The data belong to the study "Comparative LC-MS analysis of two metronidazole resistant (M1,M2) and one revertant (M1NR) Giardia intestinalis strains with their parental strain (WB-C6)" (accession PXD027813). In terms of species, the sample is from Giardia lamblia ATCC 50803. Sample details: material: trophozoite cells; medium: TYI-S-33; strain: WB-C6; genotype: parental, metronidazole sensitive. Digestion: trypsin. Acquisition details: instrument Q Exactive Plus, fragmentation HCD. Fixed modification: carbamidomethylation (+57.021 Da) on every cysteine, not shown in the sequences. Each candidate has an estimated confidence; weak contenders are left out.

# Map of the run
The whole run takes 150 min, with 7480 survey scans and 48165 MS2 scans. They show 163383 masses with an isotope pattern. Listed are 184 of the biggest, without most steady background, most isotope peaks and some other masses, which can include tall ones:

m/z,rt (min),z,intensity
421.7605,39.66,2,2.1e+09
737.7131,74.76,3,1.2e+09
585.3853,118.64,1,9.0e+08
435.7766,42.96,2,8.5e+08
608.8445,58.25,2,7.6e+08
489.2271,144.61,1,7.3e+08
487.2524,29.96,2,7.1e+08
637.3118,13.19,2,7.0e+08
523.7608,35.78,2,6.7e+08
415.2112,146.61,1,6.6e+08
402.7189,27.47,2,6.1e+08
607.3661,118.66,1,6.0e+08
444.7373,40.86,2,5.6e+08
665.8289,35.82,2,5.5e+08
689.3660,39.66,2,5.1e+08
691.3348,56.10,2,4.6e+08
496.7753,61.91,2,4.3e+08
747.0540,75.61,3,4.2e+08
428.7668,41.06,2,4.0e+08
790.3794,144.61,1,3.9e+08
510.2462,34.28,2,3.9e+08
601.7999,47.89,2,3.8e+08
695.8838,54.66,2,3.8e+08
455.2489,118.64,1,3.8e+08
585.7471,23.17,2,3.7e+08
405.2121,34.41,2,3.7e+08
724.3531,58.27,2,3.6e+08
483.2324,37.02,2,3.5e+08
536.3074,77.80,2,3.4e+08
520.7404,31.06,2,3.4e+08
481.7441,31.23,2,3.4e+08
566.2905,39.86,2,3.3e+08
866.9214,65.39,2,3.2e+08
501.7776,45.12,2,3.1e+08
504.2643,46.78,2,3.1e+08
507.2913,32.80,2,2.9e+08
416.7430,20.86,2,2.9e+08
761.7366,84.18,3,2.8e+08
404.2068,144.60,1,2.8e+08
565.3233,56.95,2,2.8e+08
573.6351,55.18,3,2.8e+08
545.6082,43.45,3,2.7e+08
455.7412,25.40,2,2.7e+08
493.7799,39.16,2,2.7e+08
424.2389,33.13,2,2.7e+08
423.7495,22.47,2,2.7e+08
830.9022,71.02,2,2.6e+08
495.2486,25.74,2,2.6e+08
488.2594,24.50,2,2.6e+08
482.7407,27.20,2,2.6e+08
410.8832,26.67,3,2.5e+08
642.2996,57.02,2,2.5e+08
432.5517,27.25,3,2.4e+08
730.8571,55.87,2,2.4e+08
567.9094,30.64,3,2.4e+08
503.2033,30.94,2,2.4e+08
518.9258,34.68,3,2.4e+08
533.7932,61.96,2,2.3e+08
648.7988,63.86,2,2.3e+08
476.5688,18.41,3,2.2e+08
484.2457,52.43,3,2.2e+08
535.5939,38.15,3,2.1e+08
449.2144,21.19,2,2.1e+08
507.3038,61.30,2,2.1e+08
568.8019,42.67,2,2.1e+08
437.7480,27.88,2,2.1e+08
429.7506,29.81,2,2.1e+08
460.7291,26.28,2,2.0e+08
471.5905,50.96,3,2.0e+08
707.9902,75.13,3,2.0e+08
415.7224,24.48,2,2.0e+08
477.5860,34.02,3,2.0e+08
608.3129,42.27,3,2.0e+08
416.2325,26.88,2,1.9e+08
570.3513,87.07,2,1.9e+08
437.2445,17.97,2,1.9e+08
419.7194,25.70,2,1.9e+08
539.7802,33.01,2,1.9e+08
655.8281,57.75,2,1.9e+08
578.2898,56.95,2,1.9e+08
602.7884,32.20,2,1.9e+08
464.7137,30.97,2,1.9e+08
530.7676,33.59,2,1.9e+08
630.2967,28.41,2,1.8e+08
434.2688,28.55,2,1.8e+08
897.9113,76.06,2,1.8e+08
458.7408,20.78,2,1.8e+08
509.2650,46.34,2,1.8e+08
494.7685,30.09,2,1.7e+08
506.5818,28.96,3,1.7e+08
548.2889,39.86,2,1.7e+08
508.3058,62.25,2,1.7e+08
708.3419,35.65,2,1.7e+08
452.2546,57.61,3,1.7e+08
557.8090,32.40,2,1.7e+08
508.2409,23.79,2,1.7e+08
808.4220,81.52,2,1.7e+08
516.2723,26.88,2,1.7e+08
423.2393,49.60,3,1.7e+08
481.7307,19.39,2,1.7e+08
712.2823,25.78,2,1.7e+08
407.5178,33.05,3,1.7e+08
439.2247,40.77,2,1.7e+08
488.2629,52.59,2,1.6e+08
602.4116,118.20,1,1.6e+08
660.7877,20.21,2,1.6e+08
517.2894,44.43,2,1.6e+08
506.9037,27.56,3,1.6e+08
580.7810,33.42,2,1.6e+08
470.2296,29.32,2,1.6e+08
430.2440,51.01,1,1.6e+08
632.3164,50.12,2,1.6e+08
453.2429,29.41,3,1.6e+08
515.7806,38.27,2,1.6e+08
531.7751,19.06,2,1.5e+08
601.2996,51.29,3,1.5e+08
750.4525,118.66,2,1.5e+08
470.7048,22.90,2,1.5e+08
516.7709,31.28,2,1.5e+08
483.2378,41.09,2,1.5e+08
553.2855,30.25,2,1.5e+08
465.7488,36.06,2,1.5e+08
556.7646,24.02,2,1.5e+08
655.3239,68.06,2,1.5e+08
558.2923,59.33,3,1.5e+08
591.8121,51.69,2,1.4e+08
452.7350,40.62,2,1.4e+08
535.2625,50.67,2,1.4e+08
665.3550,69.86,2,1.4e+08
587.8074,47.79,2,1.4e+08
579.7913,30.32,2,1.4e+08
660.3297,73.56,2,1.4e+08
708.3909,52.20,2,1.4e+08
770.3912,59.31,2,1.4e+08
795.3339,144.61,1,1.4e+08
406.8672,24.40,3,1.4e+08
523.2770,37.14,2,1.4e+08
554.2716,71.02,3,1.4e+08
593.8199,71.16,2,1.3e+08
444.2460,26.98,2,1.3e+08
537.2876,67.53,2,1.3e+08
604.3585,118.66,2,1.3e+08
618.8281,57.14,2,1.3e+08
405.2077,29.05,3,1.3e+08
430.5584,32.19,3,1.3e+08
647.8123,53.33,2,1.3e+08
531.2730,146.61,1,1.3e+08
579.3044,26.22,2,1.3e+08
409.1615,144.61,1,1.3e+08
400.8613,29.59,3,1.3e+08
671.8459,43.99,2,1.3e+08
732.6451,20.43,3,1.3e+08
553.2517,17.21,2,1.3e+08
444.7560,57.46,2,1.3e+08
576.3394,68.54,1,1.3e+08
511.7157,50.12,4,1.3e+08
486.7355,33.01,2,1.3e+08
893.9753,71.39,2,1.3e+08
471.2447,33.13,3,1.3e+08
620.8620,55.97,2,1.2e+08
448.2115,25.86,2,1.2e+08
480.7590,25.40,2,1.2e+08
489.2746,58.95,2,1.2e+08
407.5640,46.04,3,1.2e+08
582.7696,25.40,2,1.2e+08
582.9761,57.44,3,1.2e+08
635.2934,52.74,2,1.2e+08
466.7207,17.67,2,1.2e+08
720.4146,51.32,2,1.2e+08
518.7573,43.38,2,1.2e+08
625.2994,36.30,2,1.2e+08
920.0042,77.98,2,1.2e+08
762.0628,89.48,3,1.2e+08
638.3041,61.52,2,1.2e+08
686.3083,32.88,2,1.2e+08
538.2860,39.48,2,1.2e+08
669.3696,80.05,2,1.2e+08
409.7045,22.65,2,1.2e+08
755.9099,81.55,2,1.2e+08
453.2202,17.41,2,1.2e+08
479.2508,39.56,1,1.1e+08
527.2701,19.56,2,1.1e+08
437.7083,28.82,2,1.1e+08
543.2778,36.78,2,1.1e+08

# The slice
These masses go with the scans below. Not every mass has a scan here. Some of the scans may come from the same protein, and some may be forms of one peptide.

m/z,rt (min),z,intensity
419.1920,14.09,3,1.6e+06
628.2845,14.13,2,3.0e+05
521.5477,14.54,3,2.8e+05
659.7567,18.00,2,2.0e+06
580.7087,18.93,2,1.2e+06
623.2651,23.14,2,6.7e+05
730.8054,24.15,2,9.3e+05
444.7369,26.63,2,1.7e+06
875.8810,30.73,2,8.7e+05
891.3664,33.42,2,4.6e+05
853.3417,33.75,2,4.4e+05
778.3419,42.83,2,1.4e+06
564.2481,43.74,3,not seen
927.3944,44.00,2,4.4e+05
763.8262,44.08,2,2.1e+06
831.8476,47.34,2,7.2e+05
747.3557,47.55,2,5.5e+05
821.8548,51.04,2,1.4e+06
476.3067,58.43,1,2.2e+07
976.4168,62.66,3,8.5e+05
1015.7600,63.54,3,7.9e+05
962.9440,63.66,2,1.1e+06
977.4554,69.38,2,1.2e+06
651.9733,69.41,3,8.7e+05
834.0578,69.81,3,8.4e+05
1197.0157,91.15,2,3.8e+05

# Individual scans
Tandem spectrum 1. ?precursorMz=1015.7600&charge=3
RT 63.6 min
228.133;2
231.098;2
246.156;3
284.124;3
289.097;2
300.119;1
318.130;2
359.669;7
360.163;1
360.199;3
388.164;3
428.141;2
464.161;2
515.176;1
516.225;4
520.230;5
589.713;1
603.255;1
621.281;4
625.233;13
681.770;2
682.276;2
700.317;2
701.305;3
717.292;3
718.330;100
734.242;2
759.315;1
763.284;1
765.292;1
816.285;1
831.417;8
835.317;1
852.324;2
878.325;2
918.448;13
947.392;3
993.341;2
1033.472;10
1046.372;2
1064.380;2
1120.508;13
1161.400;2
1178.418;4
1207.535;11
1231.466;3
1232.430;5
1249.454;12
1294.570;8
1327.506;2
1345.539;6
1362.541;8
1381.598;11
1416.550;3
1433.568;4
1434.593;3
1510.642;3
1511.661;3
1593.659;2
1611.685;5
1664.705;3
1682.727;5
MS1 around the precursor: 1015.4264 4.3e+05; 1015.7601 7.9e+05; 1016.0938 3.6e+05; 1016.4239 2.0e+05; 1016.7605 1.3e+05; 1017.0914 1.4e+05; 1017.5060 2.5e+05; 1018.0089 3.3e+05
What each peak is:
718.330 → y6
918.448 → y8
1120.508 → y10
1249.454 → b12
1207.535 → y11
1381.598 → y13
1033.472 → y9
831.417 → y7
1294.570 → y12
1362.541 → b13
359.669 → y6^2
520.230 → y4
1232.430 → b12-NH3
1611.685 → y15
1682.727 → y16
516.225 → b5
1178.418 → b11
621.281 → y5
1433.568 → b14
246.156 → y2
1416.550 → b14-NH3
360.199 → y3
701.305 → y6-NH3
1510.642 → y14
388.164 → b4
1664.705 → y16-H2O
231.098 → internal-TE
1064.380 → b10
993.341 → b9
318.130 → internal-TES
289.097 → internal-CQ
700.317 → y6-H2O
1046.372 → b10-H2O
228.133 → b3
1161.400 → b11-NH3
763.284 → b7
603.255 → b6
300.119 → internal-TES-H2O
Candidate: GGLCQSCDDANAIATESSSSDSLPTCNAR at M+1
Probability correct: 0.99
From: a variant or close relative of High cysteine membrane protein EGF-like (GL50803_00113531, A8BEA6)

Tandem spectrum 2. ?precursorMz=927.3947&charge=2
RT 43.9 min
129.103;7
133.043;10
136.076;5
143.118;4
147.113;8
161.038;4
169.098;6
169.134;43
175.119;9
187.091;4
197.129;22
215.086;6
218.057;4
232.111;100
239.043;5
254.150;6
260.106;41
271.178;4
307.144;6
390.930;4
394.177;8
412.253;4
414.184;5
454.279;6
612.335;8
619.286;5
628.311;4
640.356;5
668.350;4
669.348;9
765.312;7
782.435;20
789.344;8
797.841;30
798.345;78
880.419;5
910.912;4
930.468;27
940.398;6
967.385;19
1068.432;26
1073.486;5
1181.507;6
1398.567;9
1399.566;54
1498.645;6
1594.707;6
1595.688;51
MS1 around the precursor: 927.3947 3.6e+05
What each peak is:
232.111 → a2
260.106 → b2
797.841 → y14^2
1068.432 → y9
967.385 → y8
133.043 → a1
1398.567 → y12
789.344 → y14-NH3^2
147.113 → y1
394.177 → y3
129.103 → y1-H2O
765.312 → y6
254.150 → internal-PVG
1181.507 → y10
307.144 → y2
1594.707 → y14
414.184 → internal-PVGC
628.311 → internal-PVGCLT
Candidate: CVPVGCLTSDNQESCK
Probability correct: 0.99
From: High cysteine membrane protein EGF-like (GL50803_00113531, A8BEA6)

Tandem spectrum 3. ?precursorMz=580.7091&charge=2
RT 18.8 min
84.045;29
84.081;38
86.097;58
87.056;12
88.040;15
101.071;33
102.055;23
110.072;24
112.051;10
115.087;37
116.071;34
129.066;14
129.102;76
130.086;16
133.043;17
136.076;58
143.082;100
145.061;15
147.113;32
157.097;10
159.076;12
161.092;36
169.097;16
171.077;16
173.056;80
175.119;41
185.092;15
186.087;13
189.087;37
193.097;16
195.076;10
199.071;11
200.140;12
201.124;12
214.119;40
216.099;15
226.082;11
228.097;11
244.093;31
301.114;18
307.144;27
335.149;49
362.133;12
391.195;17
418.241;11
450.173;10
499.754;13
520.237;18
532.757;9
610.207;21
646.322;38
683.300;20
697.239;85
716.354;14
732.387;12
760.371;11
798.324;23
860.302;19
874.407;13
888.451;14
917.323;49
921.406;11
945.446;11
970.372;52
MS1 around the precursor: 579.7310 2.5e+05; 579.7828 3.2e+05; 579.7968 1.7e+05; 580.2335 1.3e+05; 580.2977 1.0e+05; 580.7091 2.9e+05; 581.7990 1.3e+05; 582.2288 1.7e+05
What each peak is:
697.239 → y5
173.056 → b2
136.076 → Imm-Y
335.149 → y2
917.323 → y7
175.119 → y1
244.093 → b3
610.207 → y4
860.302 → y6
301.114 → b4
133.043 → Imm-C(cam)
216.099 → a3
145.061 → a2
88.040 → a1
186.087 → internal-GAG
226.082 → b3-H2O
450.173 → y3
Candidate: DGAGYSCDCR
Probability correct: 0.99
From: High cysteine membrane protein EGF-like (GL50803_00113531, A8BEA6) (or a close relative)

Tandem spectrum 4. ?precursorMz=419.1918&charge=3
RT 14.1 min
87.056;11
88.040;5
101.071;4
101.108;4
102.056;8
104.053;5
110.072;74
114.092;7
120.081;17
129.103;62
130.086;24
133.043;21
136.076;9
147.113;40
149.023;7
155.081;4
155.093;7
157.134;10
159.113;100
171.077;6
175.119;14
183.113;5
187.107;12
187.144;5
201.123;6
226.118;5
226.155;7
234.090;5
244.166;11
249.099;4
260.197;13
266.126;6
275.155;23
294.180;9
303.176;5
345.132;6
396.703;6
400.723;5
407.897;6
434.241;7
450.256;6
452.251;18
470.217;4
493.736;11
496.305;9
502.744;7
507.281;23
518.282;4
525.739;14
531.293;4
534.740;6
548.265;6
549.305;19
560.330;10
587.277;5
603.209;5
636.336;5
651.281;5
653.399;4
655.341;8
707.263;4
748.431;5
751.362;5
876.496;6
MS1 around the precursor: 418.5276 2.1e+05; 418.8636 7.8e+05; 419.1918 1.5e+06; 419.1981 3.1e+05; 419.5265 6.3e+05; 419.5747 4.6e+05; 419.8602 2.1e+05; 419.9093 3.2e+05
What each peak is:
129.103 → y1-H2O
147.113 → y1
130.086 → y1-NH3
275.155 → y5^2
133.043 → a1
549.305 → y5
452.251 → y4
120.081 → Imm-F
294.180 → y2
434.241 → y4-H2O
345.132 → b6-H2O^2
548.265 → y10^2
636.336 → y6
234.090 → a2
603.209 → b5-NH3
88.040 → Imm-D
751.362 → y7
101.108 → Imm-K
707.263 → b6
531.293 → y5-H2O
Candidate: CTDKDSPGTFK
Probability correct: 0.99
From: High cysteine membrane protein EGF-like (GL50803_00113531, A8BEA6)

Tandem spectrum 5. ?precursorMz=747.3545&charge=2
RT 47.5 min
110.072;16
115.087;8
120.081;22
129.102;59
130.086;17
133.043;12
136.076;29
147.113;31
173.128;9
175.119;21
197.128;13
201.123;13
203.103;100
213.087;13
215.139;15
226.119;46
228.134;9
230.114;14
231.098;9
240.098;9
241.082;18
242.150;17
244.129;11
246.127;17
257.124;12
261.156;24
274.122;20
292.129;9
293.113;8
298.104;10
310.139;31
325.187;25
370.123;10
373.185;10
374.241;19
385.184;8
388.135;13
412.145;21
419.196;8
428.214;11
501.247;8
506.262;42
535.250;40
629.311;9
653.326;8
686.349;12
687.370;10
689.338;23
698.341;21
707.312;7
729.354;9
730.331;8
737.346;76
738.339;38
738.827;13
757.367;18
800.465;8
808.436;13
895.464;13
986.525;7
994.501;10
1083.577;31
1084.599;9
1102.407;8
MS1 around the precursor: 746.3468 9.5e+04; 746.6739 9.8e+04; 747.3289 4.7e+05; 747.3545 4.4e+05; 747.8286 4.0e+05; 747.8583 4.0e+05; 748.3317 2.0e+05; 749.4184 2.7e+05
What each peak is:
203.103 → y2
737.346 → y7
535.250 → internal-PPDPQ
310.139 → internal-PPD
274.122 → b2
757.367 → b6
246.127 → a2
133.043 → a1
428.214 → y4
373.185 → b3
629.311 → b5
385.184 → internal-QQQ
501.247 → b4
Candidate: CIVQQQPPDPQPS
Probability correct: 0.99
From: High cysteine membrane protein EGF-like (GL50803_00113531, A8BEA6)

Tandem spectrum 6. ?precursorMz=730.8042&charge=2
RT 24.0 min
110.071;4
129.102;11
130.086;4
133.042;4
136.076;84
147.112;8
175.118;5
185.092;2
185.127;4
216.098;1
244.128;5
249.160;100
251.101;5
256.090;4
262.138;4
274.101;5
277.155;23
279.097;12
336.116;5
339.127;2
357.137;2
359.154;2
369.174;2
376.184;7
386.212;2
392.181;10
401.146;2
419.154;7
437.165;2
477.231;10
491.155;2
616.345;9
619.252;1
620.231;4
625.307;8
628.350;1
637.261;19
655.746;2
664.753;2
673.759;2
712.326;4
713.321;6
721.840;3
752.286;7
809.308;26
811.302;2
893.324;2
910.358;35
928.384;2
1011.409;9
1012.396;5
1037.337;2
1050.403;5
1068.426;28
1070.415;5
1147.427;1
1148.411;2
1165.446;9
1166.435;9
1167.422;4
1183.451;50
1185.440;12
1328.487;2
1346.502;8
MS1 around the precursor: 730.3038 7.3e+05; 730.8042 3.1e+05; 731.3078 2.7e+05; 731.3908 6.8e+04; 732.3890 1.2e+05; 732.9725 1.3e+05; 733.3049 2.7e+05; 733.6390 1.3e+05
What each peak is:
249.160 → a2
136.076 → Imm-Y
1183.451 → y11
910.358 → y8
1068.426 → y10
809.308 → y7
277.155 → b2
637.261 → y5
279.097 → internal-YD
129.102 → y1-H2O
477.231 → y4
392.181 → b3
1166.435 → y11-NH3
1011.409 → y9
1165.446 → y11-H2O
1346.502 → y12
147.112 → y1
752.286 → y6
376.184 → y3
274.101 → internal-DGT
244.128 → y2-H2O
251.101 → internal-YD-CO
336.116 → internal-YDG
262.138 → y2
256.090 → internal-DGT-H2O
133.042 → Imm-C(cam)
130.086 → y1-NH3
620.231 → y5-NH3
437.165 → internal-YDGT
664.753 → y12-H2O^2
359.154 → y3-NH3
491.155 → internal-DCTN
673.759 → y12^2
893.324 → y8-NH3
216.098 → internal-TN
619.252 → y5-H2O
Candidate: IYDGTTGDCTNDK at M+1
Probability correct: 0.99
From: High cysteine membrane protein EGF-like (GL50803_00113531, A8BEA6)

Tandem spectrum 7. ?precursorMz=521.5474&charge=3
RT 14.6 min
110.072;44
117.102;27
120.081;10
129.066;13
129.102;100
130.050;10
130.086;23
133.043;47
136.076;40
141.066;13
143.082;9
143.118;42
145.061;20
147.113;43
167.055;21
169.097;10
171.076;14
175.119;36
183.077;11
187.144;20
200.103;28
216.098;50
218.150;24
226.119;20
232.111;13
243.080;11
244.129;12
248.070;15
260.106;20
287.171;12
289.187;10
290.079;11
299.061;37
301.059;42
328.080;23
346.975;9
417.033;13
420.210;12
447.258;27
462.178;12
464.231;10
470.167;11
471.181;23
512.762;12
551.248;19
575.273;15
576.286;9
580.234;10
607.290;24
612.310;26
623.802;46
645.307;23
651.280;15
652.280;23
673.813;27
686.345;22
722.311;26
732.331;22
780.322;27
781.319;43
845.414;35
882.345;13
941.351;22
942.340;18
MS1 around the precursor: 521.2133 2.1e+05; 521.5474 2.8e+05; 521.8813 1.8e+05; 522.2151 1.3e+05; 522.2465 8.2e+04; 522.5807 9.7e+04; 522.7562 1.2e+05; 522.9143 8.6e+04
What each peak is:
129.102 → y1-H2O
133.043 → Imm-C(cam)
781.319 → precursor^2
147.113 → y1
136.076 → Imm-Y
447.258 → y5
722.311 → y7
218.150 → y2
607.290 → y6
130.086 → y1-NH3
226.119 → b2-H2O
551.248 → b5
882.345 → y8
244.129 → b2
289.187 → y3
Candidate: DKSGYECDCGTAAK at M+1
Probability correct: 0.99
From: High cysteine membrane protein EGF-like (GL50803_00113531, A8BEA6)

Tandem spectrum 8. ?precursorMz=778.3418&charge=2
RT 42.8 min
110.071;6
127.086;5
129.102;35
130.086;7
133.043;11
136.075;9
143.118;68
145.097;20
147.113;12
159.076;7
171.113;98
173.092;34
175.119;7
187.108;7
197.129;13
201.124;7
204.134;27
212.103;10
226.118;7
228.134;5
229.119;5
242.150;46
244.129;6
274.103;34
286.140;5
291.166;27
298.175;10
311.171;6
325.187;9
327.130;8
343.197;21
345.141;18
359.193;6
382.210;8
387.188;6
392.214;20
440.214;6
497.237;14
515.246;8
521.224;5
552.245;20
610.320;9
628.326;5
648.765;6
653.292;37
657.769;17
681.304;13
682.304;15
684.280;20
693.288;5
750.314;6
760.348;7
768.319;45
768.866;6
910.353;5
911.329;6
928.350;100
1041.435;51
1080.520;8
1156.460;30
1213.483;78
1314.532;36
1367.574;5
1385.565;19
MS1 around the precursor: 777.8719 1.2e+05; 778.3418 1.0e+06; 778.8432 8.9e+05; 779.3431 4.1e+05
What each peak is:
928.350 → y8
171.113 → b2
1213.483 → y11
143.118 → a2
1041.435 → y9
242.150 → b3
768.319 → y7
653.292 → y6
1314.532 → y12
129.102 → y1-H2O
274.103 → internal-TGD
173.092 → internal-AT
1156.460 → y10
291.166 → y3
204.134 → y2
343.197 → b4
145.097 → internal-AT-CO
392.214 → y4
684.280 → y13-H2O^2
552.245 → y5
1385.565 → y13
345.141 → internal-ATGD
657.769 → y12^2
497.237 → b6-H2O
147.113 → y1
133.043 → Imm-C(cam)
325.187 → b4-H2O
610.320 → b7-H2O
382.210 → b5-H2O
515.246 → b6
201.124 → internal-DL-CO
159.076 → internal-TG
130.086 → y1-NH3
187.108 → y2-NH3
648.765 → y12-H2O^2
911.329 → y8-NH3
750.314 → y7-H2O
387.188 → internal-TGDL
693.288 → y13^2
286.140 → internal-GDL
229.119 → internal-DL
628.326 → b7
521.224 → y9^2
Candidate: GLATGDLCDTCTSGK
Probability correct: 0.99
From: a variant or close relative of High cysteine membrane protein EGF-like (GL50803_00113531, A8BEA6)

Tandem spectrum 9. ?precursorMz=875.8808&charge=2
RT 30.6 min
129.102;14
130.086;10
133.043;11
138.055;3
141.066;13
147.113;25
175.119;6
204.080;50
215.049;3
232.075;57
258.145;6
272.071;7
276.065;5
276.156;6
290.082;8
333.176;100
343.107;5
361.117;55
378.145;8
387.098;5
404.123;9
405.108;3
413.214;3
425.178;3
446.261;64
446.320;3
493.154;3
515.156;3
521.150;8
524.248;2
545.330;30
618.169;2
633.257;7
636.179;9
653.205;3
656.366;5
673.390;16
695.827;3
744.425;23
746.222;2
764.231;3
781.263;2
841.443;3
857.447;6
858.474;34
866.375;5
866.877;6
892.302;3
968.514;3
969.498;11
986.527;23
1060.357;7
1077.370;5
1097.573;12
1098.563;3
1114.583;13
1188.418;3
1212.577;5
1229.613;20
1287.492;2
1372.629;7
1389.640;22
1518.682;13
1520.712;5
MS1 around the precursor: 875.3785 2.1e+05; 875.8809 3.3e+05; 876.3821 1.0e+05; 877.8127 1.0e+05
What each peak is:
333.176 → y3
446.261 → y4
232.075 → b2
361.117 → b3
204.080 → a2
858.474 → y8
545.330 → y5
147.113 → y1
986.527 → y9
744.425 → y7
1389.640 → y12
1229.613 → y11
673.390 → y6
129.102 → y1-H2O
1114.583 → y10
1518.682 → y13
133.043 → a1
969.498 → y9-NH3
130.086 → y1-NH3
404.123 → internal-CDQ
636.179 → b5
290.082 → internal-EC
521.150 → b4
1372.629 → y12-NH3
272.071 → internal-EC-H2O
1060.357 → b9-NH3
258.145 → y2-H2O
866.877 → precursor-NH3^2
276.156 → y2
276.065 → internal-CD
866.375 → precursor-H2O^2
1077.370 → b9
343.107 → b3-H2O
387.098 → internal-ECD-H2O
1212.577 → y11-NH3
656.366 → y6-NH3
892.302 → b7
413.214 → internal-NAQV
405.108 → internal-ECD
764.231 → b6
493.154 → a4
968.514 → y9-H2O
841.443 → y8-NH3
618.169 → b5-H2O
746.222 → b6-H2O
Candidate: CAECDQQNAQVIGEK at M+1
Probability correct: 0.99
From: a variant or close relative of High cysteine membrane protein EGF-like (GL50803_00113531, A8BEA6)

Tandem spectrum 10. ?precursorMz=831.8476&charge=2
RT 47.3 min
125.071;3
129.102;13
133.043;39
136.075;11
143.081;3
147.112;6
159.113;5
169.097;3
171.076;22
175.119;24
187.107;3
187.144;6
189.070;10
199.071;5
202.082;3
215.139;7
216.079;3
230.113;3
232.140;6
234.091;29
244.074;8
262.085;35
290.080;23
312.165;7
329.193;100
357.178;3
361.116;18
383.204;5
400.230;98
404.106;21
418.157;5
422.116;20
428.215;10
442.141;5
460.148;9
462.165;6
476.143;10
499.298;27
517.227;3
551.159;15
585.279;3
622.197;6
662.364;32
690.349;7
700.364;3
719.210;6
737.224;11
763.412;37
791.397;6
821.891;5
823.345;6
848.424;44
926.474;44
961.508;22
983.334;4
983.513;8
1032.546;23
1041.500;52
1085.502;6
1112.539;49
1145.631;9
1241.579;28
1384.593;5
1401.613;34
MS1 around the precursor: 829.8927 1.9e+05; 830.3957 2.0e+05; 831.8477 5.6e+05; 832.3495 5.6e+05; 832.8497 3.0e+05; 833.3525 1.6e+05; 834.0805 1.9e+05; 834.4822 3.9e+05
What each peak is:
329.193 → y3
400.230 → y4
1041.500 → y9
1112.539 → y10
926.474 → y8
133.043 → a1
763.412 → y7
262.085 → b2
1401.613 → y12
662.364 → y6
234.091 → a2
1241.579 → y11
499.298 → y5
175.119 → y1
290.080 → internal-CE
404.106 → b3-H2O
422.116 → b3
361.116 → internal-CEA
551.159 → b4
136.075 → Imm-Y
737.224 → b6
476.143 → internal-CEAD
244.074 → b2-H2O
312.165 → y3-NH3
232.140 → y2
622.197 → b5
462.165 → internal-TCEA
719.210 → b6-H2O
1384.593 → y12-NH3
383.204 → y4-NH3
169.097 → internal-AP
Candidate: CTCEADYTYVAPGR
Probability correct: 0.99
From: a variant or close relative of High cysteine membrane protein EGF-like (GL50803_00113531, A8BEA6)

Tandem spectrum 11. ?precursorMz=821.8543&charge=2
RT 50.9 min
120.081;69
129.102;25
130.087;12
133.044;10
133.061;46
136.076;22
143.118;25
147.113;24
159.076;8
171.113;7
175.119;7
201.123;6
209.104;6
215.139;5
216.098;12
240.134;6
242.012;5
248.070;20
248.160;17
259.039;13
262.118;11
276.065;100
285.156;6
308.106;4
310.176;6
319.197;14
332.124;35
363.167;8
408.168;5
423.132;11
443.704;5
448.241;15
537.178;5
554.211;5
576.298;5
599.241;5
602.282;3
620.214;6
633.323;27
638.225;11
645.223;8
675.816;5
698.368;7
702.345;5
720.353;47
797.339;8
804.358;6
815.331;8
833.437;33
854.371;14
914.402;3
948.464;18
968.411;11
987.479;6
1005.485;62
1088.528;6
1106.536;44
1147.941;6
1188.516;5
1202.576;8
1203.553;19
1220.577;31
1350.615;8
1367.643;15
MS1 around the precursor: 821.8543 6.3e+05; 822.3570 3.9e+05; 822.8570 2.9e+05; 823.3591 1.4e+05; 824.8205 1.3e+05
What each peak is:
276.065 → b2
120.081 → Imm-F
1005.485 → y10
720.353 → y7
1106.536 → y11
833.437 → y8
1220.577 → y12
633.323 → y6
129.102 → y1-H2O
147.113 → y1
248.070 → a2
1203.553 → y12-NH3
948.464 → y9
248.160 → y2
448.241 → y4
1367.643 → y13
319.197 → y3
130.087 → y1-NH3
216.098 → internal-NT
638.225 → b5
262.118 → internal-FN
423.132 → b3
133.044 → Imm-C(cam)
1350.615 → y13-NH3
1202.576 → y12-H2O
159.076 → internal-TG
363.167 → internal-FNT
620.214 → b5-H2O
1088.528 → y11-H2O
987.479 → y10-H2O
201.123 → internal-LS
576.298 → y5
675.816 → y13-NH3^2
702.345 → y7-H2O
537.178 → b4
308.106 → internal-CF
602.282 → y12-NH3^2
Candidate: DCFNTGDLSGQEATK
Probability correct: 0.99
From: a variant or close relative of High cysteine membrane protein EGF-like (GL50803_00113531, A8BEA6)

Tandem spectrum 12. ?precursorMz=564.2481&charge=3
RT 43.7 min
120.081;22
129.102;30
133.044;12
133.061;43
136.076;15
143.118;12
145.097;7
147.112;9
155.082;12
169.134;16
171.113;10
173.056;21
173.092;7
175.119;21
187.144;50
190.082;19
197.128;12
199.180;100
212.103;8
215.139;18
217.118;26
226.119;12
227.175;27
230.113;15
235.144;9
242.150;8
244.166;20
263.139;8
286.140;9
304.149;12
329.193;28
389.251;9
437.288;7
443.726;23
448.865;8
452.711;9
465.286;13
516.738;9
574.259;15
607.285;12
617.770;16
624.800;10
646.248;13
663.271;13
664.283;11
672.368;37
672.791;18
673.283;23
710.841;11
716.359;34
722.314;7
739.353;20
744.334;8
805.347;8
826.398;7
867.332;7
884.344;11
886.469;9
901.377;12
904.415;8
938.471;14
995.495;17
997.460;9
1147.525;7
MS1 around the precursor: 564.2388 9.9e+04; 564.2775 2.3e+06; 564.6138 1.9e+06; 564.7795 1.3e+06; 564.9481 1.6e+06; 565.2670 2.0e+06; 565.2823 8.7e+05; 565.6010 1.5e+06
What each peak is:
129.102 → y1-H2O
136.076 → Imm-Y
304.149 → y6^2
226.119 → b2-H2O
133.044 → Imm-C(cam)
607.285 → y6
147.112 → y1
145.097 → y3^2
722.314 → y7
Candidate: KDKSGYECDCGTAAK at M+1
Probability correct: 0.55
From: High cysteine membrane protein EGF-like (GL50803_00113531, A8BEA6), if the peptide is right

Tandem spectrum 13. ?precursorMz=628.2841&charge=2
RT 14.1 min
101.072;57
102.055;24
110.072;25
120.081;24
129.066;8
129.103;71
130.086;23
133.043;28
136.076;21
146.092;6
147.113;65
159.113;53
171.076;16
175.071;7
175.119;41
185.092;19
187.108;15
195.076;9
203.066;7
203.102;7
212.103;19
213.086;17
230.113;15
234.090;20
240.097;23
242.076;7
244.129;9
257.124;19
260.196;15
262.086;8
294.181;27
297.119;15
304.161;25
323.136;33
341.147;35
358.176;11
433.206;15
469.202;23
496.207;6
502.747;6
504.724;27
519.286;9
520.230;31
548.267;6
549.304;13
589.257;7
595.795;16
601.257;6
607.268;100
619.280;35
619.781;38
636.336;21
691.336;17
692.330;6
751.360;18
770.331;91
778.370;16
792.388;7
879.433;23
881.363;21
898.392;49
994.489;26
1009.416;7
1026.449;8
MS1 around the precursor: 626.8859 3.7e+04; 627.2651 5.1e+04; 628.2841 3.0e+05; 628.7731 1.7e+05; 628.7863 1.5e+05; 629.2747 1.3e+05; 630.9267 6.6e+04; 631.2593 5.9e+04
The same neutral mass as scan 4, in a different charge state and at about the same time. Shared peaks include scan 4's y1, y2, y5, y6, y7 and y10^2.
What each peak is:
129.103 → y1-H2O
147.113 → y1
619.781 → precursor-H2O^2 13C
619.280 → precursor-H2O^2
133.043 → a1
294.181 → y2
994.489 → y9
120.081 → Imm-F
130.086 → y1-NH3
636.336 → y6
234.090 → a2
751.360 → y7
549.304 → y5
262.086 → b2
548.267 → y10^2
Candidate: CTDKDSPGTFK
Probability correct: 0.99
From: High cysteine membrane protein EGF-like (GL50803_00113531, A8BEA6)
Likely interfering peptide: ETQQYSSEER (2+, m/z 628.77): y1 175.119, y2 304.161, y3 433.206, y5 607.268, y6 770.331, y7 898.392, y8 1026.449

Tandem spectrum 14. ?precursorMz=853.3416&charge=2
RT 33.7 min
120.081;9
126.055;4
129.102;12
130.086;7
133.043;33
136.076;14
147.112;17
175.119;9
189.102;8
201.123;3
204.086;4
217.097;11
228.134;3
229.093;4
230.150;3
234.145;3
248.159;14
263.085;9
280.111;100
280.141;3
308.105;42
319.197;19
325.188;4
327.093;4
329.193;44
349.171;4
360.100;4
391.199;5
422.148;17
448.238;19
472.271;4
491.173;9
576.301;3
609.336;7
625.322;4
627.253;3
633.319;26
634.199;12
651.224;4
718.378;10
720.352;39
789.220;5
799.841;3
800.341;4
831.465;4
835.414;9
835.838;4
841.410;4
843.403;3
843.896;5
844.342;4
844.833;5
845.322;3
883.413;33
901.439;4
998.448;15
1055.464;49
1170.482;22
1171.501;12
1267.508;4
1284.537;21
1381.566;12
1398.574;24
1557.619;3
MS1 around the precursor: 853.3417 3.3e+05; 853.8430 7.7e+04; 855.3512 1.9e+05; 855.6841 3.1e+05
What each peak is:
280.111 → a2
1055.464 → y10
308.105 → b2
720.352 → y7
133.043 → a1
883.413 → y8
633.319 → y6
1398.574 → y13
1170.482 → y11
1284.537 → y12
448.238 → y4
319.197 → y3
422.148 → b3
147.112 → y1
998.448 → y9
248.159 → y2
136.076 → Imm-Y
129.102 → y1-H2O
120.081 → Imm-F
130.086 → y1-NH3
844.833 → precursor-NH3^2
844.342 → precursor-H2O^2
1267.508 → y12-NH3
651.224 → b5
229.093 → internal-NN
576.301 → y5
230.150 → y2-H2O
Candidate: CFNNDGDYSGQEATK
Probability correct: 0.99
From: High cysteine membrane protein EGF-like (GL50803_00113531, A8BEA6)

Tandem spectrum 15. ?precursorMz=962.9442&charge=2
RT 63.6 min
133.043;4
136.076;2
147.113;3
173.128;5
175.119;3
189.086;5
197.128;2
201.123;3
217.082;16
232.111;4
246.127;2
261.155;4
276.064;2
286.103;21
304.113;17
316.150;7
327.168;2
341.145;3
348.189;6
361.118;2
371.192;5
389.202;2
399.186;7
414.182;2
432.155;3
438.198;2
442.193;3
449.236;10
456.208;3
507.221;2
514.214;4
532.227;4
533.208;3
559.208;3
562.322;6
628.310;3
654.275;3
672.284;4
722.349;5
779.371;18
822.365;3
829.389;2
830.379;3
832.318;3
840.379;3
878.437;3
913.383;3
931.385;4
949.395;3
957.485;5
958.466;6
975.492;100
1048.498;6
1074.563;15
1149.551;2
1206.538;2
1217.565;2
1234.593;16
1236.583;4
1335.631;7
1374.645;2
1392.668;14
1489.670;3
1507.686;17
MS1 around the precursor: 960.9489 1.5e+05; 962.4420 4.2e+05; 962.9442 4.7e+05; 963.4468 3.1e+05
What each peak is:
975.492 → y9
286.103 → b3-H2O
779.371 → y7
1507.686 → y14
304.113 → b3
217.082 → b2
1234.593 → y11
1074.563 → y10
1392.668 → y13
449.236 → y4
316.150 → internal-SID
399.186 → b4-H2O
1335.631 → y12
958.466 → y9-NH3
562.322 → y5
348.189 → y3
189.086 → a2
173.128 → internal-SI-CO
722.349 → y6
957.485 → y9-H2O
261.155 → y2
672.284 → b7-H2O
931.385 → b9-H2O
532.227 → b5
133.043 → Imm-C(cam)
514.214 → b5-H2O
201.123 → internal-SI
628.310 → internal-PVGCLT
147.113 → y1
949.395 → b9
878.437 → y8
832.318 → b8-H2O
1489.670 → y14-H2O
1217.565 → y11-NH3
414.182 → internal-PVGC
197.128 → internal-VP
1374.645 → y13-H2O
Candidate: SESIDGTCVPVGCLTSNK at M+1
Probability correct: 0.99
From: a variant or close relative of High cysteine membrane protein EGF-like (GL50803_00113531, A8BEA6)

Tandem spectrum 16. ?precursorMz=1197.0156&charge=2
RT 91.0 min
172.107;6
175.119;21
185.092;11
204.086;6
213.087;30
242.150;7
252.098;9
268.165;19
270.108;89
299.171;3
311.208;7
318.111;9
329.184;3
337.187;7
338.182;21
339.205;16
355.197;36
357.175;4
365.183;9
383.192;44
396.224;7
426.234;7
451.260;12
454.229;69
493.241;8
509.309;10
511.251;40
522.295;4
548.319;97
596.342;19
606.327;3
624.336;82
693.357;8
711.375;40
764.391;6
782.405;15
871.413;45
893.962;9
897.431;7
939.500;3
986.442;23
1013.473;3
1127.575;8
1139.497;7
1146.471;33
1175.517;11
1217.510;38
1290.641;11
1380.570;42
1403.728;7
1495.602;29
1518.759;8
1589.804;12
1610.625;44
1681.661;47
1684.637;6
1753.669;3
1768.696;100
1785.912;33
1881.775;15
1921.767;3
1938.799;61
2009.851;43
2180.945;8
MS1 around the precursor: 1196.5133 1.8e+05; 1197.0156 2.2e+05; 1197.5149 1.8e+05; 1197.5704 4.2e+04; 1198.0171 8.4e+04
What each peak is:
1768.696 → y14
548.319 → y4
270.108 → b3
624.336 → b7
454.229 → b5
1938.799 → y16
1681.661 → b16
871.413 → y6
1610.625 → y12
383.192 → b4
2009.851 → y17
1380.570 → y10
511.251 → b6
1217.510 → y9
355.197 → a4
1146.471 → y8
213.087 → b2
1495.602 → y11
986.442 → y7
338.182 → y2
175.119 → y1
596.342 → a7
268.165 → internal-PGL
339.205 → internal-PGLA
1881.775 → y15
782.405 → b9
1175.517 → b12
185.092 → a2
509.309 → internal-PGLAGL
252.098 → b3-H2O
365.183 → b4-H2O
693.357 → b8-H2O
493.241 → b6-H2O
396.224 → internal-PGLAG
242.150 → internal-GLA
897.431 → b10
426.234 → a5
764.391 → b9-H2O
1921.767 → y16-NH3
606.327 → b7-H2O
299.171 → internal-GLAG
329.184 → internal-AGLS
Candidate: DPGLAGLSADDYACDCYPIYR at M+1
Probability correct: 0.99
From: High cysteine membrane protein EGF-like (GL50803_00113531, A8BEA6)

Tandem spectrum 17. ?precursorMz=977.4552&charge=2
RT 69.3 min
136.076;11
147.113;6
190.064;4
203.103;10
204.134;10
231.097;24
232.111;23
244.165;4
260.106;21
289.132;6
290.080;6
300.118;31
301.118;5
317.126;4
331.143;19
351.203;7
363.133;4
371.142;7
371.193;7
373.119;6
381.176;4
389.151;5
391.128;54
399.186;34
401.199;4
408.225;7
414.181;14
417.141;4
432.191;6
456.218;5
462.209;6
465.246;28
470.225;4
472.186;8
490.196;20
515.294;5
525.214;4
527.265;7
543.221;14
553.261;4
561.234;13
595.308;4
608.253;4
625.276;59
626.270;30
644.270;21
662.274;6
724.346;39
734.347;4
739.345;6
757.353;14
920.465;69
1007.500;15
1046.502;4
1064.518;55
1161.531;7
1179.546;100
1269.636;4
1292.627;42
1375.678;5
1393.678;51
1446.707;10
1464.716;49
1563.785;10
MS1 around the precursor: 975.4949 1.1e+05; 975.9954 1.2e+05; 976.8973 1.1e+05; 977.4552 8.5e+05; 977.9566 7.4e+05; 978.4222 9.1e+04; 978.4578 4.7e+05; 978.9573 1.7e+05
What each peak is:
1179.546 → y12
920.465 → y9
625.276 → y6
1064.518 → y11
391.128 → b3
1393.678 → y14
1464.716 → y15
1292.627 → y13
724.346 → y7
465.246 → y5
231.097 → b2
232.111 → internal-CV-CO
644.270 → b6-H2O
260.106 → internal-CV
490.196 → b4
331.143 → internal-CVA
1007.500 → y10
757.353 → b7-H2O
543.221 → b5-H2O
561.234 → b5
204.134 → y2
1563.785 → y16
1446.707 → y15-H2O
203.103 → a2
472.186 → b4-H2O
1161.531 → y12-H2O
408.225 → y4
351.203 → y3
290.080 → internal-EC
147.113 → y1
373.119 → b3-H2O
432.191 → internal-CVAT
1375.678 → y14-H2O
389.151 → internal-ECV
1046.502 → y11-H2O
317.126 → internal-VCG
363.133 → a3
608.253 → y6-NH3
Candidate: TECVATIDGSPVVCGGFGK
Probability correct: 0.99
From: High cysteine membrane protein EGF-like (GL50803_00113531, A8BEA6)

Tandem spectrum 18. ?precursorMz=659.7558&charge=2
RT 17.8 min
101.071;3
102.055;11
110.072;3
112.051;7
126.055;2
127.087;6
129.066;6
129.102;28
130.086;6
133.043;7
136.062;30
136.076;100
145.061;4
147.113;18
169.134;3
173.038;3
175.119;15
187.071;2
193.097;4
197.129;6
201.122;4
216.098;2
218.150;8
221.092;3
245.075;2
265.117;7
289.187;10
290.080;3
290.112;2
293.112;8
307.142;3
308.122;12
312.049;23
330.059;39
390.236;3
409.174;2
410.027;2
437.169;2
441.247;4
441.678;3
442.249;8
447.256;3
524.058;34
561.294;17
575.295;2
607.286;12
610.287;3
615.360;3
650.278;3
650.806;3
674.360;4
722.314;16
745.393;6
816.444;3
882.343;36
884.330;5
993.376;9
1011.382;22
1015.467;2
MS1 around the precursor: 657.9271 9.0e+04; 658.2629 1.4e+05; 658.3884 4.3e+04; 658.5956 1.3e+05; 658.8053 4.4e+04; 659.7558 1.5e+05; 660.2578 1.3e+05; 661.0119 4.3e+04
What each peak is:
136.076 → Imm-Y
882.343 → y8
129.102 → y1-H2O
1011.382 → y9
147.113 → y1
722.314 → y7
308.122 → b3
607.286 → y6
102.055 → Imm-E
289.187 → y3
993.376 → y9-H2O
218.150 → y2
293.112 → internal-YE
133.043 → Imm-C(cam)
265.117 → internal-YE-CO
130.086 → y1-NH3
145.061 → b2
201.122 → y2-NH3
193.097 → internal-GY-CO
447.256 → y5
290.080 → internal-EC
221.092 → internal-GY
441.678 → y8^2
390.236 → y4
409.174 → a4
437.169 → b4
290.112 → b3-H2O
Candidate: SGYECDCGTAAK
Probability correct: 0.99
From: High cysteine membrane protein EGF-like (GL50803_00113531, A8BEA6)

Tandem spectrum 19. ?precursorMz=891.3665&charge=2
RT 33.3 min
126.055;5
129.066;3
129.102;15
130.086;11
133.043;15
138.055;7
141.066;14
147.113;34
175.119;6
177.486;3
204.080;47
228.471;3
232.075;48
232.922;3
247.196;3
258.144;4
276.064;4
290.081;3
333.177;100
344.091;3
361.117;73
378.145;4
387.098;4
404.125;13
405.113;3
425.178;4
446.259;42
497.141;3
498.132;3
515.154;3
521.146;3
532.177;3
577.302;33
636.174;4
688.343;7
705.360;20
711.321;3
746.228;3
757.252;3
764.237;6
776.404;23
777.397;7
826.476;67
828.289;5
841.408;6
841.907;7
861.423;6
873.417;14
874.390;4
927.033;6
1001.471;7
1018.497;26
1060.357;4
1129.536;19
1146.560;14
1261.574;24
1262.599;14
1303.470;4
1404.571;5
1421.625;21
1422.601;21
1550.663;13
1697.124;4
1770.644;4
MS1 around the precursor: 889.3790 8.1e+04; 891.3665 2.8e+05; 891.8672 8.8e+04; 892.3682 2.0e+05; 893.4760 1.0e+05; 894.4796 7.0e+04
What each peak is:
333.177 → y3
361.117 → b3
232.075 → b2
204.080 → a2
446.259 → y4
147.113 → y1
577.302 → y5
1018.497 → y9
1261.574 → y11
776.404 → y7
1421.625 → y12
705.360 → y6
1129.536 → y10-NH3
129.102 → y1-H2O
133.043 → a1
873.417 → y8-NH3
1146.560 → y10
1550.663 → y13
404.125 → internal-CDQ
130.086 → y1-NH3
1001.471 → y9-NH3
688.343 → y6-NH3
764.237 → b6
1404.571 → y12-NH3
636.174 → b5
1060.357 → b9-NH3
258.144 → y2-H2O
276.064 → internal-CD
521.146 → b4
746.228 → b6-H2O
711.321 → y12^2
290.081 → internal-EC
Candidate: CAECDQQNAQMIGEK
Probability correct: 0.99
From: High cysteine membrane protein EGF-like (GL50803_00113531, A8BEA6)

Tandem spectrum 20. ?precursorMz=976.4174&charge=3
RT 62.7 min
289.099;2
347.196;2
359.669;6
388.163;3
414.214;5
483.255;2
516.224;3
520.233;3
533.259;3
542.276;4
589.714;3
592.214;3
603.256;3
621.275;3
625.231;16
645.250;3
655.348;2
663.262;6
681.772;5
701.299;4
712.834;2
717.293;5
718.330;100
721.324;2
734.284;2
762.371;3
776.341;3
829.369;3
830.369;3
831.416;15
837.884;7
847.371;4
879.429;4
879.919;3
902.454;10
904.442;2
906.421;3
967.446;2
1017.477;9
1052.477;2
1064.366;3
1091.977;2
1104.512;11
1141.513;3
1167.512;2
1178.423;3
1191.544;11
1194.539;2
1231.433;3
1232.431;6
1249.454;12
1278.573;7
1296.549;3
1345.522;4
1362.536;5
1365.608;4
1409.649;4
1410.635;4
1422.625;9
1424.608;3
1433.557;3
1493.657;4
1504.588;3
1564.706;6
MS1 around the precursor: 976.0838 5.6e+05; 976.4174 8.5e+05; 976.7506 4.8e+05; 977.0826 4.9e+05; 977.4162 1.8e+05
What each peak is:
718.330 → y6
831.416 → y7
1249.454 → b12
1104.512 → y10
1191.544 → y11
902.454 → y8
1422.625 → y14
1017.477 → y9
1278.573 → y12
1232.431 → b12-NH3
359.669 → y6^2
1564.706 → y16
1362.536 → b13
1365.608 → y13
1345.522 → b13-NH3
1493.657 → y15
701.299 → y6-NH3
388.163 → b4
621.275 → y5
516.224 → b5
1231.433 → b12-H2O
1064.366 → b10
520.233 → y4
603.256 → b6
1433.557 → b14
1504.588 → b15
1178.423 → b11
967.446 → y20^2
Candidate: GGLCQSCDDANAIAAGSSSSDALPTCNAR at M+1
Probability correct: 0.99
From: High cysteine membrane protein EGF-like (GL50803_00113531, A8BEA6)

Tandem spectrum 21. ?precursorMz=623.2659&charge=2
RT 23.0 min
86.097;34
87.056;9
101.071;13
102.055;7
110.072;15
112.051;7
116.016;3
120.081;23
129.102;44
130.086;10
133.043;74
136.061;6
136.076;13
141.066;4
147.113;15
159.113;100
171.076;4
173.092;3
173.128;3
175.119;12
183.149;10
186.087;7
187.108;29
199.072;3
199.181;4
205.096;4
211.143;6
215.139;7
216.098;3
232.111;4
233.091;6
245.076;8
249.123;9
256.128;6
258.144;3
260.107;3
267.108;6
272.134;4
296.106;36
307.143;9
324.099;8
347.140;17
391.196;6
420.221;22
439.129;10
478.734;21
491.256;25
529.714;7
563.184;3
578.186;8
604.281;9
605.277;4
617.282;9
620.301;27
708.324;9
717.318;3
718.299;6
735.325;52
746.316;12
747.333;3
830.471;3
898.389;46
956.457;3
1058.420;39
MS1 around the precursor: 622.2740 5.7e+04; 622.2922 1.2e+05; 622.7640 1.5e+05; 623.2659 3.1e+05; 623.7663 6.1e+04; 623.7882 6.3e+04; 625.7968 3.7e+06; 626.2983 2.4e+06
What each peak is:
133.043 → Imm-C(cam)
129.102 → y1-H2O
86.097 → Imm-L/I
491.256 → y4
147.113 → y1
136.076 → Imm-Y
130.086 → y1-NH3
708.324 → y6
141.066 → b2-H2O
Candidate: TGDTYGCLCAK
Probability correct: 0.40
From: a variant or close relative of High cysteine membrane protein EGF-like (GL50803_00113531, A8BEA6), if the peptide is right

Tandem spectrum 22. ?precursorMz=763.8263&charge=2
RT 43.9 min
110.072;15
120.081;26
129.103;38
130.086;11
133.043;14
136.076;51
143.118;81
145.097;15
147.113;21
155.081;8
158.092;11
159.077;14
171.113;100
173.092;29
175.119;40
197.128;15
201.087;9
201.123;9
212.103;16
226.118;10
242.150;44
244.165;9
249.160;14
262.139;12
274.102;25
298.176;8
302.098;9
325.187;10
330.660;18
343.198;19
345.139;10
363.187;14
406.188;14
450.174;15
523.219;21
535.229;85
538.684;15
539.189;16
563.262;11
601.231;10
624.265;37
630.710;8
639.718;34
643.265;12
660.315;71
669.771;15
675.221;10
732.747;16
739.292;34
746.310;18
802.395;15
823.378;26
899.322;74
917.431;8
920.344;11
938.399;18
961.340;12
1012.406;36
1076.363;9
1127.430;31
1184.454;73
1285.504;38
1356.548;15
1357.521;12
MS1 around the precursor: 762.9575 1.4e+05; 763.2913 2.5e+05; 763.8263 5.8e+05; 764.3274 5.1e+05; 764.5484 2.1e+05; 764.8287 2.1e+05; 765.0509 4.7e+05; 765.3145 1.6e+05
What each peak is:
171.113 → b2
143.118 → a2
899.322 → y7
1184.454 → y10
242.150 → b3
129.103 → y1-H2O
1285.504 → y11
624.265 → y5
1012.406 → y8
739.292 → y6
1127.430 → y9
173.092 → internal-AT
274.102 → internal-TGD
523.219 → y4
147.113 → y1
343.198 → b4
669.771 → y12-H2O^2
145.097 → internal-AT-CO
1356.548 → y12
159.077 → internal-TG
363.187 → y3
133.043 → Imm-C(cam)
262.139 → y2
130.086 → y1-NH3
345.139 → internal-ATGD
325.187 → b4-H2O
155.081 → internal-AT-H2O
Candidate: GLATGDLCDTCTDK
Probability correct: 0.99
From: High cysteine membrane protein EGF-like (GL50803_00113531, A8BEA6)

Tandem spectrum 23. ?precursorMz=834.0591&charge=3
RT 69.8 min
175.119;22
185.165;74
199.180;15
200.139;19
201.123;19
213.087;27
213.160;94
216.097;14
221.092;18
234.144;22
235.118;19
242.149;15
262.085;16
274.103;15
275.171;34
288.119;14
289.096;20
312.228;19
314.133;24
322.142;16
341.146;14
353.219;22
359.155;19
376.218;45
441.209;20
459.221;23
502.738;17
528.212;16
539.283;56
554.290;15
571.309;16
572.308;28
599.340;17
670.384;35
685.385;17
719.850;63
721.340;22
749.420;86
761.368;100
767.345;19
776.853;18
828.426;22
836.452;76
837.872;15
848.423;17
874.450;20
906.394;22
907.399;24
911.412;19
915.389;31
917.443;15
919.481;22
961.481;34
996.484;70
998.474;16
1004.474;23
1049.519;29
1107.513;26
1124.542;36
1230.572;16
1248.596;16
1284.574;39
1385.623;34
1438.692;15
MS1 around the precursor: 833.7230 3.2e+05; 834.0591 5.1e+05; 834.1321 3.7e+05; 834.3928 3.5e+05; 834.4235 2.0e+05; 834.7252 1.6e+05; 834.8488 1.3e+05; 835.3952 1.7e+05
What each peak is:
213.160 → b2
749.420 → y7
836.452 → y8
185.165 → a2
996.484 → y9
539.283 → y5
376.218 → y4
1284.574 → y11
1124.542 → y10
670.384 → b7
1385.623 → y12
275.171 → y3
915.389 → y16^2
213.087 → internal-PD
1107.513 → y10-NH3
314.133 → internal-PDT
906.394 → y16-H2O^2
289.096 → internal-CQ
200.139 → y2-H2O
359.155 → internal-SAEA
201.123 → y2-NH3
312.228 → b3
599.340 → b6
262.085 → internal-TC
322.142 → internal-YTG
288.119 → internal-SAE
Candidate: IVVSAEAPDTMTCQCSPIYTGAK at M+1
Probability correct: 0.99
From: a variant or close relative of High cysteine membrane protein EGF-like (GL50803_00113531, A8BEA6)

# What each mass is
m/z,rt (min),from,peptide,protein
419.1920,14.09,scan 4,CTDKDSPGTFK,High cysteine membrane protein EGF-like (A8BEA6)
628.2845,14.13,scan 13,CTDKDSPGTFK,High cysteine membrane protein EGF-like (A8BEA6)
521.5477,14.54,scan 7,DKSGYECDCGTAAK at M+1,High cysteine membrane protein EGF-like (A8BEA6)
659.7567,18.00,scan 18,SGYECDCGTAAK,High cysteine membrane protein EGF-like (A8BEA6)
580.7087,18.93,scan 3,DGAGYSCDCR,High cysteine membrane protein EGF-like (A8BEA6) (or a close relative)
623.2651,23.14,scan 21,TGDTYGCLCAK (only a guess),"a variant or close relative of High cysteine membrane protein EGF-like (A8BEA6), if the peptide is right"
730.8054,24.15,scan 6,IYDGTTGDCTNDK at M+1,High cysteine membrane protein EGF-like (A8BEA6)
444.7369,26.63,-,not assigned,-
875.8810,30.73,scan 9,CAECDQQNAQVIGEK at M+1,a variant or close relative of High cysteine membrane protein EGF-like (A8BEA6)
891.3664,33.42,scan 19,CAECDQQNAQMIGEK,High cysteine membrane protein EGF-like (A8BEA6)
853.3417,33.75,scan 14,CFNNDGDYSGQEATK,High cysteine membrane protein EGF-like (A8BEA6)
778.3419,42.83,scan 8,GLATGDLCDTCTSGK,a variant or close relative of High cysteine membrane protein EGF-like (A8BEA6)
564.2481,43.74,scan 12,KDKSGYECDCGTAAK at M+1 (uncertain),"High cysteine membrane protein EGF-like (A8BEA6), if the peptide is right"
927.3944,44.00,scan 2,CVPVGCLTSDNQESCK,High cysteine membrane protein EGF-like (A8BEA6)
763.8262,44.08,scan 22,GLATGDLCDTCTDK,High cysteine membrane protein EGF-like (A8BEA6)
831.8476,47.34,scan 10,CTCEADYTYVAPGR,a variant or close relative of High cysteine membrane protein EGF-like (A8BEA6)
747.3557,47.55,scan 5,CIVQQQPPDPQPS,High cysteine membrane protein EGF-like (A8BEA6)
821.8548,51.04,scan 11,DCFNTGDLSGQEATK,a variant or close relative of High cysteine membrane protein EGF-like (A8BEA6)
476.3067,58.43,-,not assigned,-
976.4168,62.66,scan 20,GGLCQSCDDANAIAAGSSSSDALPTCNAR at M+1,High cysteine membrane protein EGF-like (A8BEA6)
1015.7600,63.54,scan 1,GGLCQSCDDANAIATESSSSDSLPTCNAR at M+1,a variant or close relative of High cysteine membrane protein EGF-like (A8BEA6)
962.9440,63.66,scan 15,SESIDGTCVPVGCLTSNK at M+1,a variant or close relative of High cysteine membrane protein EGF-like (A8BEA6)
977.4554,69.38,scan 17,TECVATIDGSPVVCGGFGK,High cysteine membrane protein EGF-like (A8BEA6)
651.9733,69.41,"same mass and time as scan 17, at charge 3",TECVATIDGSPVVCGGFGK,High cysteine membrane protein EGF-like (A8BEA6)
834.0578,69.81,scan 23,IVVSAEAPDTMTCQCSPIYTGAK at M+1,a variant or close relative of High cysteine membrane protein EGF-like (A8BEA6)
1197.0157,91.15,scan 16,DPGLAGLSADDYACDCYPIYR at M+1,High cysteine membrane protein EGF-like (A8BEA6)

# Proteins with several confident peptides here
- Scans 1, 2, 3, 4, 5, 6, 7, 8, 9, 10, 11, 13, 14, 15, 16, 17, 18, 19, 20, 22 and 23: 20 peptides of High cysteine membrane protein EGF-like (GL50803_00113531, A8BEA6) or of its close relatives. Scans 12 and 21 may belong here too.